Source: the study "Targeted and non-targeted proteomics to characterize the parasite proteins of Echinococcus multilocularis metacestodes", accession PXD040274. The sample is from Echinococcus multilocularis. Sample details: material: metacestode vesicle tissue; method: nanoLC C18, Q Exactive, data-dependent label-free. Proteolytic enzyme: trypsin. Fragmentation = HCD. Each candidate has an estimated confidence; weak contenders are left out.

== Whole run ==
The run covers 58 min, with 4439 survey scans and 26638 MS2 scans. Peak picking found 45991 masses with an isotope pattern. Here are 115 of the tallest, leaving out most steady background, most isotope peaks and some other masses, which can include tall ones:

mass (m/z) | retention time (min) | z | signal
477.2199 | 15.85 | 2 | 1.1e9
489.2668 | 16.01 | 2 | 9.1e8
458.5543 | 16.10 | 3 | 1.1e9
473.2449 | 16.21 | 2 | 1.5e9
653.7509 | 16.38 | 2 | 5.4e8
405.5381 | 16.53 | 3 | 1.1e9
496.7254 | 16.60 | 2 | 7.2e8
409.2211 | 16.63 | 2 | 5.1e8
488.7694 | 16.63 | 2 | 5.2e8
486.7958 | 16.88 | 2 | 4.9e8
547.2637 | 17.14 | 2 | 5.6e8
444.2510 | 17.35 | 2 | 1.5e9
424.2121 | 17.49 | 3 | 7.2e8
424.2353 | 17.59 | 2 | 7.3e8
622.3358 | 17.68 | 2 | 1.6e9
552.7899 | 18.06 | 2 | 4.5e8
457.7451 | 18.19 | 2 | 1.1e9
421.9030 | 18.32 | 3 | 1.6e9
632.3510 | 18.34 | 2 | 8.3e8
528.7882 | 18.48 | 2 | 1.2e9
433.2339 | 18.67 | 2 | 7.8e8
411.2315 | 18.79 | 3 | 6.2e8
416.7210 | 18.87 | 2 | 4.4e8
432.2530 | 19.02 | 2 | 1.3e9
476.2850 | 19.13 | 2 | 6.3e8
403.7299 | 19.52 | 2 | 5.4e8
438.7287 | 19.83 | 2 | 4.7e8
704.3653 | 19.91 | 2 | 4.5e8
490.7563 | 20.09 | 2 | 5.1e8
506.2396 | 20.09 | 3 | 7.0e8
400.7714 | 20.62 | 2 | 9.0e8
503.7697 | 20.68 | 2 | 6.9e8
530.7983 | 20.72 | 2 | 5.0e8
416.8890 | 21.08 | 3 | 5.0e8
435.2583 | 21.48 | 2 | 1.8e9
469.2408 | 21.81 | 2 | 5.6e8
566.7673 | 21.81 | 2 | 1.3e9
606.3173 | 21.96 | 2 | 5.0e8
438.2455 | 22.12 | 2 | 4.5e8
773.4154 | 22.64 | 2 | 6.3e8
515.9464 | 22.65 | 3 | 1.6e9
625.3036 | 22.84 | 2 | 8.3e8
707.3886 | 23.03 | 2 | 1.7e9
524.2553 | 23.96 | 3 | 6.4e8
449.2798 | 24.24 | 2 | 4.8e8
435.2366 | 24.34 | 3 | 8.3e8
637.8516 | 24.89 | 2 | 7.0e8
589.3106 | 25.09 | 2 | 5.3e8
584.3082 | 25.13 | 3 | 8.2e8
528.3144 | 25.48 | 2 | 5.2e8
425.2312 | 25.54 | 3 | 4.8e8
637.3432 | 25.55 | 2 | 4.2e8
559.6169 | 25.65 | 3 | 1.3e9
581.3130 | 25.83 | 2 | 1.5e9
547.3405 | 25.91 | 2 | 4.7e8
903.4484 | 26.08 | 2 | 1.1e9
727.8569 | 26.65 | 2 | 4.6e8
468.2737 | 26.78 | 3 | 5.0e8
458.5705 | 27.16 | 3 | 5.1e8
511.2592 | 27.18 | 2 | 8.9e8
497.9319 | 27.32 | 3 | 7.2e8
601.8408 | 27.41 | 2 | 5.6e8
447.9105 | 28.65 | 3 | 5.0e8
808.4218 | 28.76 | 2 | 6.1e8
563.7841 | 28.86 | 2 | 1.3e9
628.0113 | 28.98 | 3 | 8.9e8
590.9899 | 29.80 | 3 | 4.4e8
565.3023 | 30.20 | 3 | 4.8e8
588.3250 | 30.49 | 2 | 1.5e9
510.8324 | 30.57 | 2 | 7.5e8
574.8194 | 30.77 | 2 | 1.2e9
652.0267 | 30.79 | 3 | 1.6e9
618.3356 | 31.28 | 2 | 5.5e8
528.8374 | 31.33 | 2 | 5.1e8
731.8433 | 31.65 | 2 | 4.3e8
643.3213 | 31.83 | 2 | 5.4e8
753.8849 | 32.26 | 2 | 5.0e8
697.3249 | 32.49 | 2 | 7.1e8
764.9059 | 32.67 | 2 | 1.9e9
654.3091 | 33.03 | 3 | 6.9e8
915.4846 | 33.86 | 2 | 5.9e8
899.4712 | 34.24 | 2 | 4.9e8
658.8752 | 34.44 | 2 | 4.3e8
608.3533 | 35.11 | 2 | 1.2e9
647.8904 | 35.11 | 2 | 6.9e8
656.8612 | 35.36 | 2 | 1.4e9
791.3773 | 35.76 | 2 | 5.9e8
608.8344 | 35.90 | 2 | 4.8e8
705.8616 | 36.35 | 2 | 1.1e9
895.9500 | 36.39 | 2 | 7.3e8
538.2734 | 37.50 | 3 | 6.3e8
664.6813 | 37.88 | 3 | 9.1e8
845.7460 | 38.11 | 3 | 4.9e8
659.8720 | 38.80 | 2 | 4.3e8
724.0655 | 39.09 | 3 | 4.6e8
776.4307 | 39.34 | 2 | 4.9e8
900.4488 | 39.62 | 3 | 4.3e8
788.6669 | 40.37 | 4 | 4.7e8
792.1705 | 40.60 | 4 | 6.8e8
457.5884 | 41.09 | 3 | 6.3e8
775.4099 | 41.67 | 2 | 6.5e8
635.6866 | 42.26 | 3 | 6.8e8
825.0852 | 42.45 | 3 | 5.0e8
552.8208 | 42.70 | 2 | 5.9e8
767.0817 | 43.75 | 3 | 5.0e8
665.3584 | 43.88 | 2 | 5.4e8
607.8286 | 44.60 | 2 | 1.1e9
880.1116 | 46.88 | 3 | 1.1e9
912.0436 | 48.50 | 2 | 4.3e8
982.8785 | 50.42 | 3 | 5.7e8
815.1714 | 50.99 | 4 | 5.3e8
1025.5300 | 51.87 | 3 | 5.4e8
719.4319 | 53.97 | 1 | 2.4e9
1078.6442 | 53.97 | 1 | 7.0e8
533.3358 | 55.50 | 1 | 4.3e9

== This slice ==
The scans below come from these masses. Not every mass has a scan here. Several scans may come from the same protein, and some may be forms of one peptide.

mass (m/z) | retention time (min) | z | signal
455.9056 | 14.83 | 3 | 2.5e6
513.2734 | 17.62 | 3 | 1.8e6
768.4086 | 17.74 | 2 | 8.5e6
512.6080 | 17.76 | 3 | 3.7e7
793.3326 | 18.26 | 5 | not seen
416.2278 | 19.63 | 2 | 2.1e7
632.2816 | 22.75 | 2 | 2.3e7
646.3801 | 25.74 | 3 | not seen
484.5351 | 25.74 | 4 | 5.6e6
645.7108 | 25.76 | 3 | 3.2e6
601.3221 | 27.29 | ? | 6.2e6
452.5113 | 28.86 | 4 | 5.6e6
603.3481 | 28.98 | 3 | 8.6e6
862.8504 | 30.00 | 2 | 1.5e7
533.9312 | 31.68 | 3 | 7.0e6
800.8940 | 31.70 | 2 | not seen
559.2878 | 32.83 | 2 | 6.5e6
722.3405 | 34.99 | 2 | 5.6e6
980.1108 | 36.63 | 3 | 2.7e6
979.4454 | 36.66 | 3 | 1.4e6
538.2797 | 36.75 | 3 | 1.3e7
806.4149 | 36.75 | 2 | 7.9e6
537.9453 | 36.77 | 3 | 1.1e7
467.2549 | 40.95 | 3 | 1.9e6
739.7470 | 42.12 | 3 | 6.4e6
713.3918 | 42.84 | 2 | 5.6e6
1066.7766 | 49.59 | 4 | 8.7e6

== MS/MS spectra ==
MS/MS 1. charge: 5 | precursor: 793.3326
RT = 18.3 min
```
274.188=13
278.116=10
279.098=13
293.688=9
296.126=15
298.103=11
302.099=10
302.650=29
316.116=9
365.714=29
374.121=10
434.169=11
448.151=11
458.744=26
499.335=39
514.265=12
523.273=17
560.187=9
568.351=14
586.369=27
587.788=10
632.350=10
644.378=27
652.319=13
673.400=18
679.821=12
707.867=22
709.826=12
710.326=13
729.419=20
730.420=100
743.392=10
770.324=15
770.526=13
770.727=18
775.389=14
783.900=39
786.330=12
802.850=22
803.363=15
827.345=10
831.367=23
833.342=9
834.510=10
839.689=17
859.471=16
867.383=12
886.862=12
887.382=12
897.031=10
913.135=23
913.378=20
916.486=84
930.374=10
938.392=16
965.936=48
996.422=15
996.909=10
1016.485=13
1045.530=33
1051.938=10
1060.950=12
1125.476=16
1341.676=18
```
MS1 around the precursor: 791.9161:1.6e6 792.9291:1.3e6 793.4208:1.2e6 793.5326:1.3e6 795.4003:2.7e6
Ion assignments: 499.335 y4, 586.369 y5, 293.688 y5++, 673.400 y6, 730.420 y7, 365.714 y7++, 859.471 y8, 916.486 y9, 458.744 y9++, 1045.530 y10, 523.273 y10++, 587.788 y11++, 652.319 y12++, 709.826 y13++, 802.850 y15++, 867.383 y16++, 996.422 y18++, 1060.950 y19++, 1125.476 y20++, 930.374 b9, 786.330 b21+++, 568.351 y5-H2O, 514.265 y10-H2O++, 1051.938 y19-H2O++, 296.126 b3-NH3, 298.103 int EEG-H2O, 302.099 int GDE, 316.116 int EEG, 374.121 int EDE, 710.326 y13++ 13C
Rank 1: NPTSQESDANKTGDEHEEEEEGEDEEEGEGSSPVKR picked at isotope +2
Probability correct: 85%
Not ruled out: none of these (prob. 15%)
From: Heterochromatin protein 1 (EmuJ_000492600, A0A068Y5V0)

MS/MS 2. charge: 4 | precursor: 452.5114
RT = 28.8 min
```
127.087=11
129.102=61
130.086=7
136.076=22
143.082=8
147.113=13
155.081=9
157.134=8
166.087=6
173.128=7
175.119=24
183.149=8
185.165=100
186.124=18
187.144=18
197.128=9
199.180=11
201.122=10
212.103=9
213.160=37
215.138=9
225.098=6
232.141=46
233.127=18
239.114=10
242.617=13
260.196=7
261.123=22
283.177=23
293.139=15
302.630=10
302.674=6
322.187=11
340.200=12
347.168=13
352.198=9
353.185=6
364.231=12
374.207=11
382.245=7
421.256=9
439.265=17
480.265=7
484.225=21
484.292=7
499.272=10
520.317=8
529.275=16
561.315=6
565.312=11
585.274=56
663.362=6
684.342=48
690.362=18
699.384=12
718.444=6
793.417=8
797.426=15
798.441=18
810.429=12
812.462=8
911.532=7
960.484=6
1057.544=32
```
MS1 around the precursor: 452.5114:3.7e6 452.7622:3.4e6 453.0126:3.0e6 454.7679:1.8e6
Ion assignments: 175.119 y1, 232.141 y2, 347.168 y3, 484.225 y4, 242.617 y4++, 585.274 y5, 293.139 y5++, 684.342 y6, 797.426 y7, 960.484 y8, 1057.544 y9, 529.275 y9++, 353.185 y9+++, 480.265 y13+++, 499.272 y14+++, 213.160 b2, 185.165 a2, 127.087 int GP-CO, 155.081 int GP, 173.128 int VT-CO, 186.124 int GK, 197.128 int VP, 201.122 int VT, 212.103 int GPG, 233.127 int PY-CO, 239.114 int TH, 261.123 int PY, 283.177 int PGK, 340.200 int GPGK, 374.207 int PYI, 382.245 int PGKV, 136.076 immonium Y
Rank 1: VLVGPGKVPYIVTHDGR
Probability correct: 99%
From: 40S ribosomal protein S4 (A0A068Y6Z3)

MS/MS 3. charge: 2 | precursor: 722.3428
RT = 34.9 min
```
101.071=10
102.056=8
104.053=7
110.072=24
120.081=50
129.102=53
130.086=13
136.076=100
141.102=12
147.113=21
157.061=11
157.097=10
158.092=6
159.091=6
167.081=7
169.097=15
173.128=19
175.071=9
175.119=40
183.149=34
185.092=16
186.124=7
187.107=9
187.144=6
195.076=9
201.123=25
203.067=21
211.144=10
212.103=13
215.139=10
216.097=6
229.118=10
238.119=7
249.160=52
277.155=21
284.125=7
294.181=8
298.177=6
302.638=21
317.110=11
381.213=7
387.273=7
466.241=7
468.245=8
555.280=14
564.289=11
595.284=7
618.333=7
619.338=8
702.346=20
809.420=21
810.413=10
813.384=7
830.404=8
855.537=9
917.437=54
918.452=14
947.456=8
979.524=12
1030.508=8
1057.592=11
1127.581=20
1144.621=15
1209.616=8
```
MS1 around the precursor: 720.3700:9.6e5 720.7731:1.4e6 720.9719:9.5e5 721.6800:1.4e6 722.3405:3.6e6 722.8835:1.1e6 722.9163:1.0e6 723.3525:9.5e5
Ion assignments: 147.113 y1, 294.181 y2, 381.213 y3, 468.245 y4, 555.280 y5, 702.346 y6, 830.404 y7, 917.437 y8, 1127.581 y10, 564.289 y10++, 203.067 b2, 317.110 b3, 129.102 y1-H2O, 130.086 y1-NH3, 277.155 y2-NH3, 813.384 y7-NH3, 175.071 a2, 298.177 int PIS, 101.071 immonium Q, 120.081 immonium F
Rank 1: SDNPISQFSSSFK
Probability correct: 99%
From: Tetraspanin (B6VFH8)

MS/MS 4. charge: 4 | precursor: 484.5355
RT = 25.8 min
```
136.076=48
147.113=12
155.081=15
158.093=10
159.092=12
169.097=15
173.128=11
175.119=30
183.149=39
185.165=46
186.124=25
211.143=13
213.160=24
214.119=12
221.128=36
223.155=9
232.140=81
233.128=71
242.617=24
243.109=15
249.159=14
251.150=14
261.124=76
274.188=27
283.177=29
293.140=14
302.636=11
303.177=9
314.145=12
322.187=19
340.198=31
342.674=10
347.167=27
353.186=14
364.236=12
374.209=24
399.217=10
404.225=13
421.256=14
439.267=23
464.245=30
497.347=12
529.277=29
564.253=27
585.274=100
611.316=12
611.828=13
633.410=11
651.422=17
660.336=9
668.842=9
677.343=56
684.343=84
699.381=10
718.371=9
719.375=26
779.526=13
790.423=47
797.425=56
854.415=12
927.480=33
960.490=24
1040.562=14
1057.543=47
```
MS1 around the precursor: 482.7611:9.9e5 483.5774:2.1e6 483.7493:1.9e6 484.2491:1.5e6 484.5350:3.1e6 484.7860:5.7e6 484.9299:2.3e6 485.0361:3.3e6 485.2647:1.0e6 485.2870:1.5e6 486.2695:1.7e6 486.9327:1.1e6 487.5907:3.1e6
Compared with scan 2, this peptide measures about 128.10 Da heavier. The peaks in common include that scan's y5, y5++, y6, y7, y8, y9, y9++ and y9+++.
Ion assignments: 175.119 y1, 232.140 y2, 347.167 y3, 242.617 y4++, 585.274 y5, 293.140 y5++, 684.343 y6, 342.674 y6++, 797.425 y7, 399.217 y7++, 960.490 y8, 1057.543 y9, 529.277 y9++, 353.186 y9+++, 497.347 b5, 651.422 b7, 158.093 y1-NH3, 211.143 b2-NH3, 633.410 b7-H2O, 155.081 int GP, 185.165 int VL-CO, 186.124 int GK, 213.160 int VL, 233.128 int PY-CO, 261.124 int PY, 283.177 int PGK, 340.198 int GPGK, 374.209 int PYI, 136.076 immonium Y
Rank 1: KVLVGPGKVPYIVTHDGR
Probability correct: 99%
From: 40S ribosomal protein S4 (A0A068Y6Z3)

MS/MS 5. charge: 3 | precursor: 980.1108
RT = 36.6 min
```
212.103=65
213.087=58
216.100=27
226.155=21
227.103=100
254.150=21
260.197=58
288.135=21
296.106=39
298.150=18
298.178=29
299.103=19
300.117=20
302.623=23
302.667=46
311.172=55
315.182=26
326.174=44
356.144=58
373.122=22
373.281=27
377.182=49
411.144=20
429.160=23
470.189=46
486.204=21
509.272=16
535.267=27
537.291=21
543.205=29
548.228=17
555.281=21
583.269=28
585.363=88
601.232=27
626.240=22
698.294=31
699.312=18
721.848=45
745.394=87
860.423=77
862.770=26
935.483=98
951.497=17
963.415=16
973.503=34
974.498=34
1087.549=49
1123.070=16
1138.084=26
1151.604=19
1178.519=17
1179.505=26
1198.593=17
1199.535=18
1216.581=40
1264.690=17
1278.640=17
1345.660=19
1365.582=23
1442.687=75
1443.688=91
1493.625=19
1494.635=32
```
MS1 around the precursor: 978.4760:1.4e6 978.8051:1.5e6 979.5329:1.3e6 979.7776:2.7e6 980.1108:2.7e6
Ion assignments: 260.197 y2, 373.281 y3, 585.363 y5, 745.394 y6, 860.423 y7, 973.503 y8, 1087.549 y9, 1216.581 y10, 1442.687 y12, 721.848 y12++, 315.182 b2, 535.267 b4, 963.415 b8, 1178.519 b10, 1493.625 b12, 1198.593 y10-H2O, 298.150 b2-NH3, 300.117 int PDS, 326.174 int PDL, 356.144 int EPE, 429.160 int PDSE, 470.189 int PEEN, 486.204 int LDC[+57.0215]P, 543.205 int PDSEN, 583.269 int PEENL, 974.498 y8 13C, 1443.688 y12 13C, 1494.635 b12 13C
Rank 1: WKGYPDSENTWEPEENLDC[+57.0215]PDLIK picked at isotope +3
Probability correct: 95%
From: Heterochromatin protein 1 (EmuJ_000492600, A0A068Y5V0)

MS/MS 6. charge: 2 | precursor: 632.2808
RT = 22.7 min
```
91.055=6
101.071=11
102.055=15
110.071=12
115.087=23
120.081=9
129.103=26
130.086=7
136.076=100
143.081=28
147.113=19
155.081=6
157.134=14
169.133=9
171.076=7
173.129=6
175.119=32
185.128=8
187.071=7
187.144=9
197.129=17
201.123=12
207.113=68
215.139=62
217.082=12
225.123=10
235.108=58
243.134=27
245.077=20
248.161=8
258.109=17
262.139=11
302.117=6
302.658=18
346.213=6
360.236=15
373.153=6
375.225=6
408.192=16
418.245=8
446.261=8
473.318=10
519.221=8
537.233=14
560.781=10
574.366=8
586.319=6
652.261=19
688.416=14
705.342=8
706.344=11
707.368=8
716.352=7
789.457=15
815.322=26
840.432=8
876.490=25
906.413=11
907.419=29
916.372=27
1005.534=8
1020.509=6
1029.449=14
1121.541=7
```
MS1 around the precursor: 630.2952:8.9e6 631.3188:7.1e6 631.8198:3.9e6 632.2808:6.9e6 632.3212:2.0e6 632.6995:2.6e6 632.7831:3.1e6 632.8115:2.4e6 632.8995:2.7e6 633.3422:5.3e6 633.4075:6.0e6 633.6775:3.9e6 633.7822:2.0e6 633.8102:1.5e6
Ion assignments: 147.113 y1, 248.161 y2, 408.192 y3, 537.233 y4, 652.261 y5, 815.322 y6, 916.372 y7, 1029.449 y8, 235.108 b2, 129.103 y1-H2O, 130.086 y1-NH3, 519.221 y4-H2O, 207.113 a2, 102.055 immonium E, 136.076 immonium Y
Rank 1: YALTYDEC[+57.0215]TK
Probability correct: 99%
From: 40S ribosomal protein S4 (A0A068Y6Z3)

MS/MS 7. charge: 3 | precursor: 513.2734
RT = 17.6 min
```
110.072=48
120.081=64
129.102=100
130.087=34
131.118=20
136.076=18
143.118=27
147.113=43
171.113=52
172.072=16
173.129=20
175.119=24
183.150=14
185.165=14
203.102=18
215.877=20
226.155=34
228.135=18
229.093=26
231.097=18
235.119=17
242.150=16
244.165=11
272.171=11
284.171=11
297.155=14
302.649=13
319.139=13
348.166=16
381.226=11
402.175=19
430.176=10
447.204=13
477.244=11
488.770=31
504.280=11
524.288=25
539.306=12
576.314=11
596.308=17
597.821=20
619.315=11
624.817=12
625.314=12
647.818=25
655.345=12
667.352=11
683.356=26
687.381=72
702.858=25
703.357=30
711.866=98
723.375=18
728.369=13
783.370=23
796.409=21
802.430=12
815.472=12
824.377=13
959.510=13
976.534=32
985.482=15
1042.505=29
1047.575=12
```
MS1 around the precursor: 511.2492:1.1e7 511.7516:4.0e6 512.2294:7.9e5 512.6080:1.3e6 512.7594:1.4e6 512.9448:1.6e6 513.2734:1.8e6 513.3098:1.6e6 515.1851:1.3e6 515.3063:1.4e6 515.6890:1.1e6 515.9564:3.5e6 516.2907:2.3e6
Ion assignments: 147.113 y1, 284.171 y2, 381.226 y3, 723.375 y7, 976.534 y9, 488.770 y9++, 1047.575 y10, 524.288 y10++, 597.821 y11++, 683.356 y13++, 711.866 y14++, 171.113 b2, 228.135 b3, 129.102 y1-H2O, 130.087 y1-NH3, 959.510 y9-NH3, 702.858 y14-H2O++, 703.357 y14-NH3++, 796.409 b8-NH3, 143.118 a2, 172.072 int GN, 229.093 int GGN, 235.119 int PH, 319.139 int GNF, 110.072 immonium H, 120.081 immonium F
Rank 1: LGGNFAPRPSTGPHK picked at isotope +2
Probability correct: 90%
From: 40S ribosomal protein S4 (A0A068Y6Z3)

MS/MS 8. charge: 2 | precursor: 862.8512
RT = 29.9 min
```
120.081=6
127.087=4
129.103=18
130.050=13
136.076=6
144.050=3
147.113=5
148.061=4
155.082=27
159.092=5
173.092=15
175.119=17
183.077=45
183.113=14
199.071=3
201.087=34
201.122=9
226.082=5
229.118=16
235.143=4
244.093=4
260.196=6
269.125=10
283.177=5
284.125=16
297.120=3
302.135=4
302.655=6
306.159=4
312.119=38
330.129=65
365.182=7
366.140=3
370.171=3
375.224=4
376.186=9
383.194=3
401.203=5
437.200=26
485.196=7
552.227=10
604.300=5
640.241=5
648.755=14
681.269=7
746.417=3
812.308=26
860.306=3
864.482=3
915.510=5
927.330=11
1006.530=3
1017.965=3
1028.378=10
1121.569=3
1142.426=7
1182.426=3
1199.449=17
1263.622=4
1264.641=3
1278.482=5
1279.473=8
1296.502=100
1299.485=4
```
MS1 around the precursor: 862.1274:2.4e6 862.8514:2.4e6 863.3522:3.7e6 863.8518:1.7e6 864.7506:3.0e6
Ion assignments: 175.119 y1, 306.159 y2, 437.200 y3, 552.227 y4, 681.269 y5, 812.308 y6, 927.330 y7, 1028.378 y8, 1142.426 y9, 1199.449 y10, 1296.502 y11, 648.755 y11++, 201.087 b2, 330.129 b3, 1182.426 y10-NH3, 1278.482 y11-H2O, 1279.473 y11-NH3, 640.241 y11-NH3++, 183.077 b2-H2O, 312.119 b3-H2O, 173.092 a2, 302.135 a3, 127.087 int PG-CO, 155.082 int PG, 201.122 int EV-CO, 229.118 int EV, 269.125 int PGN, 370.171 int PGNT, 383.194 int EVPG, 485.196 int PGNTD
Rank 1: EAEVPGNTDMEDMMR
Probability correct: 99%
From: Tetraspanin (B6VFH8)

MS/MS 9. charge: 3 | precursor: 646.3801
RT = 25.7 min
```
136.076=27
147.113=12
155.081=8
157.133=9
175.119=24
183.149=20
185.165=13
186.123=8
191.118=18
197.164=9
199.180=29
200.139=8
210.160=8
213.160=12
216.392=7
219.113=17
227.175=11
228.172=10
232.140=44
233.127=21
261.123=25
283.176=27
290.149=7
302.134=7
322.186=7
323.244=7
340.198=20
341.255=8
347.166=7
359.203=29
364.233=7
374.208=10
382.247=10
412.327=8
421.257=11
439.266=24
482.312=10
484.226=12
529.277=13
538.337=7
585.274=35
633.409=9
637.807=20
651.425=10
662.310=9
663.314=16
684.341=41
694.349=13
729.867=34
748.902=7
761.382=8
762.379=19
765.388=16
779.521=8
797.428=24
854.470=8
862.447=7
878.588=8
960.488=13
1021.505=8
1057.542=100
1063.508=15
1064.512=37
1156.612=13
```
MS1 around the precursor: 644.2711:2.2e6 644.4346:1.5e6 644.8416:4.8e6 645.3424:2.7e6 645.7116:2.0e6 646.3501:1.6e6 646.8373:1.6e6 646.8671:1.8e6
Ion assignments: 175.119 y1, 232.140 y2, 347.166 y3, 484.226 y4, 585.274 y5, 684.341 y6, 797.428 y7, 960.488 y8, 1057.542 y9, 529.277 y9++, 1156.612 y10, 228.172 b2, 341.255 b3, 651.425 b7, 779.521 b8, 878.588 b9, 210.160 b2-H2O, 323.244 b3-H2O, 633.409 b7-H2O, 155.081 int GP, 185.165 int VL-CO, 186.123 int GK, 213.160 int VL, 233.127 int PY-CO, 261.123 int PY, 283.176 int PGK, 340.198 int GPGK, 374.208 int PYI, 382.247 int PGKV, 136.076 immonium Y
Rank 1: KVLVGPGKVPYIVTHDGR picked at isotope +2
Probability correct: 99%
From: 40S ribosomal protein S4 (A0A068Y6Z3)

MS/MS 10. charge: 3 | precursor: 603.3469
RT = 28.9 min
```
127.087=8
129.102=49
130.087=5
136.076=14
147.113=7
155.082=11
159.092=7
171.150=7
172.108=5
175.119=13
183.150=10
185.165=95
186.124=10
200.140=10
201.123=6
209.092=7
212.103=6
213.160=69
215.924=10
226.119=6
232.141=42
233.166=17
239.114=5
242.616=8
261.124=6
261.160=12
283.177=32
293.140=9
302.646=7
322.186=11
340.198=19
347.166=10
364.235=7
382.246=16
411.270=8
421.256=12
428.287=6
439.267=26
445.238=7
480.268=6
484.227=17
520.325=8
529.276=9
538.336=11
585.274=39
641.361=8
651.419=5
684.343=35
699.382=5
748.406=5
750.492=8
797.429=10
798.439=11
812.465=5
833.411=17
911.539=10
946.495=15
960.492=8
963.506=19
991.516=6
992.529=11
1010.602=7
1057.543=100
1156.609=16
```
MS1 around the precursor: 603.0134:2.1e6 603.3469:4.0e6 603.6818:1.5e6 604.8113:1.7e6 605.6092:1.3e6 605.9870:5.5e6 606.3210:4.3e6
Ion assignments: 175.119 y1, 232.141 y2, 347.166 y3, 484.227 y4, 242.616 y4++, 585.274 y5, 293.140 y5++, 684.343 y6, 797.429 y7, 960.492 y8, 1057.543 y9, 529.276 y9++, 1156.609 y10, 748.406 y14++, 213.160 b2, 651.419 b7, 750.492 b8, 1010.602 b10, 185.165 a2, 127.087 int GP-CO, 155.082 int GP, 186.124 int GK, 201.123 int VT, 212.103 int GPG, 239.114 int TH, 261.124 int PY, 283.177 int PGK, 340.198 int GPGK, 382.246 int PGKV, 136.076 immonium Y, 798.439 y7 13C
Rank 1: VLVGPGKVPYIVTHDGR picked at isotope +1
Probability correct: 99%
From: 40S ribosomal protein S4 (A0A068Y6Z3)

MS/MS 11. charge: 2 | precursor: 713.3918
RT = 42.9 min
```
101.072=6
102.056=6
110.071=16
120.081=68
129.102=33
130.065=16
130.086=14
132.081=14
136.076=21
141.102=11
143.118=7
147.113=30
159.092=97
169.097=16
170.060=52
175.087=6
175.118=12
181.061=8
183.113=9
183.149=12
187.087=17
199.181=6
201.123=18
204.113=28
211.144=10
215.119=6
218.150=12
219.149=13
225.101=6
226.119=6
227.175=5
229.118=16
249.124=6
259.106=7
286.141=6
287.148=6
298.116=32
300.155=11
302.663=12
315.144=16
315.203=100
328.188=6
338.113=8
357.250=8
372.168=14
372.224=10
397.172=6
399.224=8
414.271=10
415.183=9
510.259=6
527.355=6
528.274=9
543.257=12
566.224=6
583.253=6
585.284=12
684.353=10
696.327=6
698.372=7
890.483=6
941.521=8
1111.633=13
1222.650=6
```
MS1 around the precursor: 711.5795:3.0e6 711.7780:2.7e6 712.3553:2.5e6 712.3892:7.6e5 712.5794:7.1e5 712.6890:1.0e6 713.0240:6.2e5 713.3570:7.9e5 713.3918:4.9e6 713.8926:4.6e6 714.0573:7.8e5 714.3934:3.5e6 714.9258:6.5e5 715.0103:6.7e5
Ion assignments: 147.113 y1, 218.150 y2, 315.203 y3, 414.271 y4, 527.355 y5, 941.521 y9, 1111.633 y11, 315.144 b2, 372.168 b3, 129.102 y1-H2O, 130.086 y1-NH3, 201.123 y2-NH3, 298.116 b2-NH3, 583.253 b5-NH3, 696.327 b6-NH3, 287.148 a2, 286.141 int GID, 300.155 int DIA, 328.188 int DLV, 399.224 int GIDI, 415.183 int DIAD, 101.072 immonium Q, 159.092 immonium W
Rank 1: WQGIDIADLVPAK
Probability correct: 99%
From: Heterochromatin protein 1 (EmuJ_000492600, A0A068Y5V0)

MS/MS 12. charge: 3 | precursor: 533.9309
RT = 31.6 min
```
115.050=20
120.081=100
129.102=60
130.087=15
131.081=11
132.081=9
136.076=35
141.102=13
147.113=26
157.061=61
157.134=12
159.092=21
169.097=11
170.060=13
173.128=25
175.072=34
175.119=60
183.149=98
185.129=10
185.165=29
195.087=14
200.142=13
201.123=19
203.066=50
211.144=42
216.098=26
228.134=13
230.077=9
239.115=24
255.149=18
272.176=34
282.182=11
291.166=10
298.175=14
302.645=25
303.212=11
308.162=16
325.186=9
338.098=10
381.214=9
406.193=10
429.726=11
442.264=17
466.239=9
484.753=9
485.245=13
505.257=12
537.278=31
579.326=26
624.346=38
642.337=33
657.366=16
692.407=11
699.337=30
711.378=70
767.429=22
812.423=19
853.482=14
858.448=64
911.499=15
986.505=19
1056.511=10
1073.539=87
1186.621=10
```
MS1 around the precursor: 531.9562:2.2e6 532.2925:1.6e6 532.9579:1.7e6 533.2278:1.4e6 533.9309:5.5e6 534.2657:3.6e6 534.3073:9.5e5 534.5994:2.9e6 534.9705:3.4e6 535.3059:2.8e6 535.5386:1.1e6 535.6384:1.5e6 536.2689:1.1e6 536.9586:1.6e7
Against scan 3, this peptide measures about 156.10 Da heavier. Shared peaks include that scan's b2. Shifted by that mass: that scan's y1 to 303.212 (y2 here), y4 to 624.346 (y5 here), y5 to 711.378 (y6 here), y6 to 858.448 (y7 here), y7 to 986.505 (y8 here).
Ion assignments: 175.119 y1, 303.212 y2, 624.346 y5, 711.378 y6, 858.448 y7, 429.726 y7++, 986.505 y8, 1073.539 y9, 1186.621 y10, 642.337 y11++, 203.066 b2, 484.753 y8-H2O++, 485.245 y8-NH3++, 1056.511 y9-NH3, 175.072 a2, 298.175 int PIS, 325.186 int NPI, 120.081 immonium F
Rank 1: SDNPISQFSSSFKR
Probability correct: 99%
From: Tetraspanin (B6VFH8)

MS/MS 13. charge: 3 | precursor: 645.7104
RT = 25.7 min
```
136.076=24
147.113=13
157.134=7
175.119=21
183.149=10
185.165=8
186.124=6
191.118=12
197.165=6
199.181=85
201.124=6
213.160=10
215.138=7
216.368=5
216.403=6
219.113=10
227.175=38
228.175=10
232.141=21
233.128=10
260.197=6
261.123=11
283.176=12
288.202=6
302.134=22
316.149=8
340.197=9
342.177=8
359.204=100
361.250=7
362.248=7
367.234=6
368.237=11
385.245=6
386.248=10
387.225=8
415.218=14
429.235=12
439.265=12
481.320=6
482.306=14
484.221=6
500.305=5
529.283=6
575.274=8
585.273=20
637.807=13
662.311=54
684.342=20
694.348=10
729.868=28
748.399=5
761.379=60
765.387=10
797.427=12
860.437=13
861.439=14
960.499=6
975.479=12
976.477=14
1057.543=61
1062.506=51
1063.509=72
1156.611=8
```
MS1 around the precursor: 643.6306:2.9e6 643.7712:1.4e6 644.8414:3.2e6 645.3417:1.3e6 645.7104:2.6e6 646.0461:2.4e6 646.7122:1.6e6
Same neutral mass as scan 4, in a different charge state and at about the same time. The peaks in common include that scan's y1, y2, y5, y6, y7, y8 and y9.
Ion assignments: 175.119 y1, 232.141 y2, 484.221 y4, 585.273 y5, 684.342 y6, 797.427 y7, 960.499 y8, 1057.543 y9, 1156.611 y10, 748.399 y14++, 136.076 immonium Y
Rank 1: KVLVGPGKVPYIVTHDGR
Probability correct: 99%
From: 40S ribosomal protein S4 (A0A068Y6Z3)
Likely also present: LLSDVVSTDPSR, 2+, precursor 644.84. Ions: 227.175 b2, 359.204 y3, 429.235 b4, 662.311 y6, 761.379 y7, 975.479 y9, 1062.506 y10

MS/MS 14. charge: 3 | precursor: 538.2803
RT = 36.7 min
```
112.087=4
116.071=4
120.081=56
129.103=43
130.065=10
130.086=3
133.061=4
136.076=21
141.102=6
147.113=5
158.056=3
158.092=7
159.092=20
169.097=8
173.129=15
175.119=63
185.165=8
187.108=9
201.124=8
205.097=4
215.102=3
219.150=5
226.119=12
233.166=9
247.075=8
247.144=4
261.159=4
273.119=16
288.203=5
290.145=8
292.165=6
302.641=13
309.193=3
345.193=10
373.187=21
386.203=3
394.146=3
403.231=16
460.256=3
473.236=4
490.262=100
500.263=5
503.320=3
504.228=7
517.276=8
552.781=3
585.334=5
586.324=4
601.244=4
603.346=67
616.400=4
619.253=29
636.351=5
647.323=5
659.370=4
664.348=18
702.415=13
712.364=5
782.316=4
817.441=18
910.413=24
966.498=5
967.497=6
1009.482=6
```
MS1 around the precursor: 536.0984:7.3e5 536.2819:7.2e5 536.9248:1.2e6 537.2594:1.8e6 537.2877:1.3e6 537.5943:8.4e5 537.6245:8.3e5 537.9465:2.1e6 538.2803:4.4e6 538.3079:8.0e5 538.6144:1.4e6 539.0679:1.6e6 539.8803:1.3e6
Ion assignments: 175.119 y1, 290.145 y2, 403.231 y3, 490.262 y4, 603.346 y5, 702.415 y6, 817.441 y7, 292.165 b2, 460.256 b4, 517.276 b5, 664.348 b6, 910.413 b8, 1009.482 b9, 158.092 y1-NH3, 273.119 y2-NH3, 386.203 y3-NH3, 473.236 y4-NH3, 585.334 y5-H2O, 586.324 y5-NH3, 647.323 b6-NH3, 552.781 b10-H2O++, 636.351 a6, 141.102 int PA-CO, 169.097 int PA, 173.129 int IS-CO, 187.108 int DV-CO, 201.124 int IS, 205.097 int GF, 215.102 int DV, 226.119 int PAG, 247.075 int MD, 373.187 int PAGF, 394.146 int FMD, 504.228 int PAGFM, 619.253 int PAGFMD, 112.087 immonium R-NH3, 120.081 immonium F, 136.076 immonium Y
Rank 1: KYPAGFMDVISIDR picked at isotope +1
Probability correct: 99%
From: 40S ribosomal protein S4 (A0A068Y6Z3)

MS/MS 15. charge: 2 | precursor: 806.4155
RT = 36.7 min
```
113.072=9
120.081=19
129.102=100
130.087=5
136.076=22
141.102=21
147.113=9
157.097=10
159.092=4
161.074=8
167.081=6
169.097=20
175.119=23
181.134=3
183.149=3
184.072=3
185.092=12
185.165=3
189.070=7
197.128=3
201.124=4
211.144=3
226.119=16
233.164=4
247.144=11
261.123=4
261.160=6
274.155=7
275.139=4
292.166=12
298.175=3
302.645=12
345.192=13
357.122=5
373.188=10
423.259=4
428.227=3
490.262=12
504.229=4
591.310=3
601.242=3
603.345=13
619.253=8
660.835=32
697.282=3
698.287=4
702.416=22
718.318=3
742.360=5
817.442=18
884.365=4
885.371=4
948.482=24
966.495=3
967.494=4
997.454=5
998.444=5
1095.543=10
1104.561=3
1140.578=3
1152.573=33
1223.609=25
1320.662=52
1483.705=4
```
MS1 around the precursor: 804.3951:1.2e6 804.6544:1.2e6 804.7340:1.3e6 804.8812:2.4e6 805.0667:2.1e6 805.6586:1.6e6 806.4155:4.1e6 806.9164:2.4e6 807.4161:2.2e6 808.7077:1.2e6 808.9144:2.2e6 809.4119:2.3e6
Ion assignments: 175.119 y1, 490.262 y4, 603.345 y5, 702.416 y6, 817.442 y7, 948.482 y8, 1095.543 y9, 1152.573 y10, 1223.609 y11, 1320.662 y12, 660.835 y12++, 742.360 y13++, 292.166 b2, 274.155 b2-H2O, 275.139 b2-NH3, 1104.561 b10-H2O, 141.102 int PA-CO, 169.097 int PA, 201.124 int IS, 226.119 int PAG, 261.123 int YP, 373.188 int PAGF, 504.229 int PAGFM, 619.253 int PAGFMD, 120.081 immonium F, 136.076 immonium Y
Rank 1: KYPAGFMDVISIDR
Probability correct: 99%
From: 40S ribosomal protein S4 (A0A068Y6Z3)

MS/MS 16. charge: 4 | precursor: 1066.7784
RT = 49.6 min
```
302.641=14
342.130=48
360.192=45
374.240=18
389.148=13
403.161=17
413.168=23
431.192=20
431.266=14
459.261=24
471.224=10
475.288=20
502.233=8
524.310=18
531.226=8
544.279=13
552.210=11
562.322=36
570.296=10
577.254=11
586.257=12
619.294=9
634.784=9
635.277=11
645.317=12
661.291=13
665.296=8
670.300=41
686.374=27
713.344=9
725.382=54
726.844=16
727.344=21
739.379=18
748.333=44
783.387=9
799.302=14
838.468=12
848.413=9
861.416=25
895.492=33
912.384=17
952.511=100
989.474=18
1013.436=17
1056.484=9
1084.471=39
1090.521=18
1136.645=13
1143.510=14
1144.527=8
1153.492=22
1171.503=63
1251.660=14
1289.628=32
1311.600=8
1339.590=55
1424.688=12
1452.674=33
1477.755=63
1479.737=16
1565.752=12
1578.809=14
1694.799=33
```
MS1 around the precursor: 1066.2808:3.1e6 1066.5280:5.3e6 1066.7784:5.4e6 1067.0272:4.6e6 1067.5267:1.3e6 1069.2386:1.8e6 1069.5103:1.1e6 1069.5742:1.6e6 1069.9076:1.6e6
Ion assignments: none
Rank 1: unassigned

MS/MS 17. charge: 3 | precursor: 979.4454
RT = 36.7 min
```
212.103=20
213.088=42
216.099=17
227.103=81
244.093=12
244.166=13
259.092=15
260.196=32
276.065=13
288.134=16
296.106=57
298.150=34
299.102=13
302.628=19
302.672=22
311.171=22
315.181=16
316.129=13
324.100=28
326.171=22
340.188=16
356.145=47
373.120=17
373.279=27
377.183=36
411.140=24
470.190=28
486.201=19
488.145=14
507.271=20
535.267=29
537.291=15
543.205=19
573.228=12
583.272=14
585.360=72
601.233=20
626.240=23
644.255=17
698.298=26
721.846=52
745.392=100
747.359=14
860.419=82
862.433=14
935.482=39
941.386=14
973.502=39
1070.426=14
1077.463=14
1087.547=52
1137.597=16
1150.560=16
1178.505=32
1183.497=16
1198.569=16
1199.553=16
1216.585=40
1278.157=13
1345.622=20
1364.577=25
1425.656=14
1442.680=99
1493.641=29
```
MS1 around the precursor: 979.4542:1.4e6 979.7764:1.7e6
Ion assignments: 260.196 y2, 373.279 y3, 585.360 y5, 745.392 y6, 860.419 y7, 973.502 y8, 1087.547 y9, 1216.585 y10, 1345.622 y11, 1442.680 y12, 721.846 y12++, 315.181 b2, 535.267 b4, 1077.463 b9, 1178.505 b10, 1364.577 b11, 1493.641 b12, 1198.569 y10-H2O, 1199.553 y10-NH3, 1425.656 y12-NH3, 298.150 b2-NH3, 507.271 a4, 213.088 int PD, 216.099 int NT, 227.103 int EP, 244.093 int EN, 259.092 int EE, 276.065 int DC[+57.0215], 288.134 int TW, 316.129 int WE, 326.171 int PDL, 356.145 int EPE, 373.120 int DC[+57.0215]P, 470.190 int PEEN, 486.201 int LDC[+57.0215]P, 488.145 int DC[+57.0215]PD, 543.205 int PDSEN, 583.272 int PEENL, 644.255 int PDSENT, 698.298 int PEENLD
Rank 1: WKGYPDSENTWEPEENLDC[+57.0215]PDLIK picked at isotope +1
Probability correct: 99%
From: Heterochromatin protein 1 (EmuJ_000492600, A0A068Y5V0)

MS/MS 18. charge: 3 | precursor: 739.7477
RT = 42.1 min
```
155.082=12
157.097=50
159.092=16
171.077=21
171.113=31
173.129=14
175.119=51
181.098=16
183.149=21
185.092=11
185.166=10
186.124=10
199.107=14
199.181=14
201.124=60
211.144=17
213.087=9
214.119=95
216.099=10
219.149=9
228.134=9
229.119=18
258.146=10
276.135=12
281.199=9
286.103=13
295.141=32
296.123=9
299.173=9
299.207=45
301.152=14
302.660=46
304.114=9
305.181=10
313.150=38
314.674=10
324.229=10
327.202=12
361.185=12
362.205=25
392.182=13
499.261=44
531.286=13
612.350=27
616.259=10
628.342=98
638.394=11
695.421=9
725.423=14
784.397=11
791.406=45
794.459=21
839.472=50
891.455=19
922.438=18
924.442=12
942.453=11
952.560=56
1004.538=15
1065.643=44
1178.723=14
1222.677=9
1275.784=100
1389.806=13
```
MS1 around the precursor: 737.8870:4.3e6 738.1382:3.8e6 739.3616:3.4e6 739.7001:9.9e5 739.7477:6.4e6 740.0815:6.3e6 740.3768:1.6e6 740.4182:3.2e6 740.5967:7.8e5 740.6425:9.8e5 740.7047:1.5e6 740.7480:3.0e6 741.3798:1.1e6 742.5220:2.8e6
Ion assignments: 305.181 y3, 362.205 y4, 499.261 y5, 612.350 y6, 725.423 y7, 839.472 y8, 952.560 y9, 1065.643 y10, 1178.723 y11, 1275.784 y12, 638.394 y12++, 1389.806 y13, 695.421 y13++, 794.459 y15++, 157.097 b2, 214.119 b3, 327.202 b4, 942.453 b10, 201.124 y2-NH3, 924.442 b10-H2O, 186.124 a3, 299.207 a4, 171.113 int GI, 181.098 int PT-H2O, 183.149 int PL-CO, 185.092 int DP-CO, 199.107 int PT, 211.144 int PL, 213.087 int DP, 216.099 int TN, 228.134 int IN, 258.146 int GIS, 286.103 int STD-H2O, 295.141 int PTN-H2O, 304.114 int STD, 313.150 int PTN, 324.229 int PLL
Rank 1: GVGISTDPTNPLLINILHGSAK
Probability correct: 99%
From: Dolichyl-diphosphooligosaccharide--protein glycosyltransferase 48 kDa subunit (EmuJ_000525600, A0A068Y0H7)
Likely also present: DLYSNVVLSGGSTMYPGIADR, 3+, precursor 739.03. Ions: 175.119 y1, 229.119 b2, 361.185 y3, 392.182 b3, 531.286 y5, 628.342 y6, 791.406 y7

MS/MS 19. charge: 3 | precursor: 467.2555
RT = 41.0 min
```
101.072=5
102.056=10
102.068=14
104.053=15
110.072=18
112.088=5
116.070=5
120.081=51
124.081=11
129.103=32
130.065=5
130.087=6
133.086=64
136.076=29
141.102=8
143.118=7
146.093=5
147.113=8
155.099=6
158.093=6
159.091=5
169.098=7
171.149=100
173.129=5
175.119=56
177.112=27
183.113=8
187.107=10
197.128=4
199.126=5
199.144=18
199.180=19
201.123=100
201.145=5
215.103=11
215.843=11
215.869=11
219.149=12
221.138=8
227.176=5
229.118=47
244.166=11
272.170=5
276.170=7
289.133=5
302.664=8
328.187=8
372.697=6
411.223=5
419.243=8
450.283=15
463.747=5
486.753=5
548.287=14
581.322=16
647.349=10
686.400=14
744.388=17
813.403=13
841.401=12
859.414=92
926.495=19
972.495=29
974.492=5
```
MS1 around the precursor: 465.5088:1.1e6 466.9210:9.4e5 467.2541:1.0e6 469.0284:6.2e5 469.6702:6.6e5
Ion assignments: 147.113 y1, 450.283 y3, 581.322 y4, 744.388 y5, 372.697 y5++, 201.123 b2, 129.103 y1-H2O, 130.087 y1-NH3, 183.113 b2-H2O, 173.129 a2, 104.053 immonium M, 112.088 immonium R-NH3, 120.081 immonium F, 136.076 immonium Y
Rank 1: VTLAVDGYMFRK
Probability correct: 50%
Not ruled out: none of these (prob. 50%)
From: Phosphotransferase (EmuJ_000991700, A0A068YCB2), if the peptide is right

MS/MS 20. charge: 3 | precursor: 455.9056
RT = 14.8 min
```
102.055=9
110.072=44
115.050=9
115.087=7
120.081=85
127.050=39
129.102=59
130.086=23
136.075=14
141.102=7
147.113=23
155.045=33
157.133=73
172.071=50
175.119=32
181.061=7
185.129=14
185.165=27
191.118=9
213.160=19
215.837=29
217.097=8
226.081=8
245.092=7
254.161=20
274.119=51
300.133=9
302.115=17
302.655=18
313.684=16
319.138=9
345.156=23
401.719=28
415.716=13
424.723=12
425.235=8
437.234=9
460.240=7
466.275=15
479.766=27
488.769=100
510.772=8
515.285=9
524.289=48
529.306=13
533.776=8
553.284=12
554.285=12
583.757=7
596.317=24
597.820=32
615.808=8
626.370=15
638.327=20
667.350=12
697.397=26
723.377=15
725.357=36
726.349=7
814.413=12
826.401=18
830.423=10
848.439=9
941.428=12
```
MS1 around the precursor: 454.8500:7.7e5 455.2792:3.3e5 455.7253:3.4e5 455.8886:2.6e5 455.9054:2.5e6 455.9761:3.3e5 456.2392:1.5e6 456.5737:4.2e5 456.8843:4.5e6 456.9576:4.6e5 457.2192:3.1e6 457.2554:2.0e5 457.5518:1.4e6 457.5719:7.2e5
Ion assignments: 147.113 y1, 191.118 y3++, 723.377 y7, 488.769 y9++, 524.289 y10++, 597.820 y11++, 172.071 b2, 319.138 b3, 129.102 y1-H2O, 130.086 y1-NH3, 479.766 y9-H2O++, 515.285 y10-H2O++, 155.045 b2-NH3, 302.115 b3-NH3, 596.317 int PRPSTG, 110.072 immonium H, 120.081 immonium F
Rank 1: GNFAPRPSTGPHK
Probability correct: 99%
From: 40S ribosomal protein S4 (A0A068Y6Z3)

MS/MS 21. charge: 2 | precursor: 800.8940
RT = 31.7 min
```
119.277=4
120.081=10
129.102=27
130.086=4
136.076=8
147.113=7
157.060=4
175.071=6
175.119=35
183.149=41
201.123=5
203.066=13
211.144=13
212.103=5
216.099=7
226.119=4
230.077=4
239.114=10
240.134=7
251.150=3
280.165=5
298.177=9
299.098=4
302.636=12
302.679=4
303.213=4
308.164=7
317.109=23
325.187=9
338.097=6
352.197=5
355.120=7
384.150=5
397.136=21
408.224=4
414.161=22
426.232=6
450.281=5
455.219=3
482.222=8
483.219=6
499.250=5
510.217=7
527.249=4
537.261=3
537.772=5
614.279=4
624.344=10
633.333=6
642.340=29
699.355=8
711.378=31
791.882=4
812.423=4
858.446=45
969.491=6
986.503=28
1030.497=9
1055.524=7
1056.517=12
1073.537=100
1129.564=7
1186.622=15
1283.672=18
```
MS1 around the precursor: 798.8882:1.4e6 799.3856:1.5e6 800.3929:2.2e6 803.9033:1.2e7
Ion assignments: 175.119 y1, 303.213 y2, 450.281 y3, 624.344 y5, 711.378 y6, 858.446 y7, 986.503 y8, 1073.537 y9, 1186.622 y10, 1283.672 y11, 642.340 y11++, 699.355 y12++, 203.066 b2, 317.109 b3, 414.161 b4, 527.249 b5, 614.279 b6, 1055.524 y9-H2O, 1056.517 y9-NH3, 633.333 y11-H2O++, 299.098 b3-H2O, 397.136 b4-NH3, 510.217 b5-NH3, 175.071 a2, 499.250 a5, 791.882 precursor-NH3++, 183.149 int PI-CO, 201.123 int IS, 211.144 int PI, 212.103 int NP, 216.099 int SQ, 230.077 int DN, 280.165 int PIS-H2O, 298.177 int PIS, 325.187 int NPI, 426.232 int PISQ, 120.081 immonium F
Rank 1: SDNPISQFSSSFKR picked at isotope +1
Probability correct: 99%
From: Tetraspanin (B6VFH8)

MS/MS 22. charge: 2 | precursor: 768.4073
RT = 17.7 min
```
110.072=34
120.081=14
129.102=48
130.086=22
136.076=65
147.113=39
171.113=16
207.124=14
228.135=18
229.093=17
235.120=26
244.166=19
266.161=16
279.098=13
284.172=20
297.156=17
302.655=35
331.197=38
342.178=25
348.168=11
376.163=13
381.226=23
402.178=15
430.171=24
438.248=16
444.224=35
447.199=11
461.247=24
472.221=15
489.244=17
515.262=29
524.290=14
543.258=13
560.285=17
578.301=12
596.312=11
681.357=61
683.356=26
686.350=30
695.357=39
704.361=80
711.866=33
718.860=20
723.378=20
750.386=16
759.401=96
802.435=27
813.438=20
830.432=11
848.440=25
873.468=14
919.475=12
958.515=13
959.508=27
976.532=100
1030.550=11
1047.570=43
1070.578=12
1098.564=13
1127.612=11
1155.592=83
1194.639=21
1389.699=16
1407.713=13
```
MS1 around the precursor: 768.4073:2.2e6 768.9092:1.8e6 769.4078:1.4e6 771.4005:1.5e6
Compared with scan 20, this peptide measures about 170.11 Da heavier. Shared peaks include scan 20's y1, y7 and y10++. Moved by the same mass: scan 20's b2 to 342.178 (b4 here), b3 to 489.244 (b5 here).
Ion assignments: 147.113 y1, 284.172 y2, 381.226 y3, 438.248 y4, 723.378 y7, 976.532 y9, 1047.570 y10, 524.290 y10++, 1194.639 y11, 683.356 y13++, 711.866 y14++, 171.113 b2, 228.135 b3, 342.178 b4, 489.244 b5, 560.285 b6, 813.438 b8, 1098.564 b11, 1155.592 b12, 578.301 b12++, 1389.699 b14, 695.357 b14++, 129.102 y1-H2O, 130.086 y1-NH3, 266.161 y2-H2O, 958.515 y9-H2O, 959.508 y9-NH3, 1030.550 y10-NH3, 472.221 b5-NH3, 543.258 b6-NH3, 686.350 b14-H2O++, 1070.578 a11, 759.401 precursor-H2O++, 207.124 int PH-CO, 229.093 int GGN, 235.120 int PH, 376.163 int GGNF, 596.312 int PRPSTG, 110.072 immonium H, 120.081 immonium F
Rank 1: LGGNFAPRPSTGPHK
Probability correct: 99%
From: 40S ribosomal protein S4 (A0A068Y6Z3)

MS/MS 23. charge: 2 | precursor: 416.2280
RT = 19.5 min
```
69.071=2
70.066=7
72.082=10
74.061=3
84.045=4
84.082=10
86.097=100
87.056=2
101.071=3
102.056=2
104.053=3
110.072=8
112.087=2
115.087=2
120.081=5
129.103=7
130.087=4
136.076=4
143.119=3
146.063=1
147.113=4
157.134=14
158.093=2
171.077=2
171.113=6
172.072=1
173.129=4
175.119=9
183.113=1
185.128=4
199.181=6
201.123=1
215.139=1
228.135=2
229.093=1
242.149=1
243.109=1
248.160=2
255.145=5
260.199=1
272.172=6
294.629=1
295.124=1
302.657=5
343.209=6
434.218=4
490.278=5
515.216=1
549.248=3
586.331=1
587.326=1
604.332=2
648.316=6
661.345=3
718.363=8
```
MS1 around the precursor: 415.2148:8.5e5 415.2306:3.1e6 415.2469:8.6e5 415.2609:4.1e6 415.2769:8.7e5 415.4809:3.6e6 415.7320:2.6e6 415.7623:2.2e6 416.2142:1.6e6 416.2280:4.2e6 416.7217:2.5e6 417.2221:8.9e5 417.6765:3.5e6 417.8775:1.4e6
Against scan 22, this peptide measures about 704.36 Da lighter. Shared peaks include that scan's b2 and b3. Moved by the same mass: scan 22's y9 to 272.172 (y2 here), y10 to 343.209 (y3 here), y11 to 490.278 (y4 here).
Ion assignments: 175.119 y1, 272.172 y2, 343.209 y3, 490.278 y4, 661.345 y6, 718.363 y7, 171.113 b2, 228.135 b3, 158.093 y1-NH3, 255.145 y2-NH3, 143.119 a2, 172.072 int GN, 229.093 int GGN, 70.066 immonium P, 86.097 immonium L/I, 87.056 immonium N, 112.087 immonium R-NH3, 120.081 immonium F
Rank 1: LGGNFAPR
Probability correct: 99%
From: 40S ribosomal protein S4 (A0A068Y6Z3)

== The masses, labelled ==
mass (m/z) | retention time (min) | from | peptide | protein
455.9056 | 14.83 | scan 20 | GNFAPRPSTGPHK | 40S ribosomal protein S4 (A0A068Y6Z3)
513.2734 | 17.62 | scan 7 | LGGNFAPRPSTGPHK picked at isotope +2 | 40S ribosomal protein S4 (A0A068Y6Z3)
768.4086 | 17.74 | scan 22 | LGGNFAPRPSTGPHK | 40S ribosomal protein S4 (A0A068Y6Z3)
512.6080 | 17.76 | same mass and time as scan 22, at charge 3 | LGGNFAPRPSTGPHK | 40S ribosomal protein S4 (A0A068Y6Z3)
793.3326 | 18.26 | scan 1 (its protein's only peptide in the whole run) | NPTSQESDANKTGDEHEEEEEGEDEEEGEGSSPVKR picked at isotope +2 | Heterochromatin protein 1 (A0A068Y5V0) (rests on one peptide)
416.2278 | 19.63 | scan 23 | LGGNFAPR | 40S ribosomal protein S4 (A0A068Y6Z3)
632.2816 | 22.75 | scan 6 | YALTYDEC[+57.0215]TK | 40S ribosomal protein S4 (A0A068Y6Z3)
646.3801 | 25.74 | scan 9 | KVLVGPGKVPYIVTHDGR picked at isotope +2 | 40S ribosomal protein S4 (A0A068Y6Z3)
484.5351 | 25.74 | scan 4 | KVLVGPGKVPYIVTHDGR | 40S ribosomal protein S4 (A0A068Y6Z3)
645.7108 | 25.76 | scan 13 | KVLVGPGKVPYIVTHDGR | 40S ribosomal protein S4 (A0A068Y6Z3)
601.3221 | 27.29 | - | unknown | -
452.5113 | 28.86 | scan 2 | VLVGPGKVPYIVTHDGR | 40S ribosomal protein S4 (A0A068Y6Z3)
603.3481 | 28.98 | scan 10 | VLVGPGKVPYIVTHDGR picked at isotope +1 | 40S ribosomal protein S4 (A0A068Y6Z3)
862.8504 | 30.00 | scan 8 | EAEVPGNTDMEDMMR | Tetraspanin (B6VFH8)
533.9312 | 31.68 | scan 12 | SDNPISQFSSSFKR | Tetraspanin (B6VFH8)
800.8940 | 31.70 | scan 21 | SDNPISQFSSSFKR picked at isotope +1 | Tetraspanin (B6VFH8)
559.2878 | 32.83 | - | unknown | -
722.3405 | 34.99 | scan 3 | SDNPISQFSSSFK | Tetraspanin (B6VFH8)
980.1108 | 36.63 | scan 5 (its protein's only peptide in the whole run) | WKGYPDSENTWEPEENLDC[+57.0215]PDLIK picked at isotope +3 | Heterochromatin protein 1 (A0A068Y5V0) (rests on one peptide)
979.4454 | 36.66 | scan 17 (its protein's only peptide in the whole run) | WKGYPDSENTWEPEENLDC[+57.0215]PDLIK picked at isotope +1 | Heterochromatin protein 1 (A0A068Y5V0) (rests on one peptide)
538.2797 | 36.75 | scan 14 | KYPAGFMDVISIDR picked at isotope +1 | 40S ribosomal protein S4 (A0A068Y6Z3)
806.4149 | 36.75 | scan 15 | KYPAGFMDVISIDR | 40S ribosomal protein S4 (A0A068Y6Z3)
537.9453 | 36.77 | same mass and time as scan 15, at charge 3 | KYPAGFMDVISIDR | 40S ribosomal protein S4 (A0A068Y6Z3)
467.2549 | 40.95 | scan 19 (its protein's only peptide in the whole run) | VTLAVDGYMFRK (uncertain) | Phosphotransferase (A0A068YCB2), if the peptide is right (rests on one peptide)
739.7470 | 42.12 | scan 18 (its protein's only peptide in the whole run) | GVGISTDPTNPLLINILHGSAK | Dolichyl-diphosphooligosaccharide--protein glycosyltransferase 48 kDa subunit (A0A068Y0H7) (rests on one peptide)
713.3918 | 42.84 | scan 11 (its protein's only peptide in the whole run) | WQGIDIADLVPAK | Heterochromatin protein 1 (A0A068Y5V0) (rests on one peptide)
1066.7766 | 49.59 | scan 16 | unknown | -

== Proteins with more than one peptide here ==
- Scans 1, 5, 11 and 17: 3 peptides of Heterochromatin protein 1 (EmuJ_000492600, A0A068Y5V0). These scans cover residues 33-56, 120-155 and 196-208 of its 240 residues.
- Scans 2, 4, 6, 7, 9, 10, 13, 14, 15, 20, 22 and 23: 7 peptides of 40S ribosomal protein S4 (A0A068Y6Z3). These scans cover residues 24-38, 55-64, 82-95 and 129-146 of its 264 residues.
- Scans 3, 8, 12 and 21: 3 peptides of Tetraspanin (B6VFH8). These scans cover residues 124-138 and 165-178 of its 222 residues.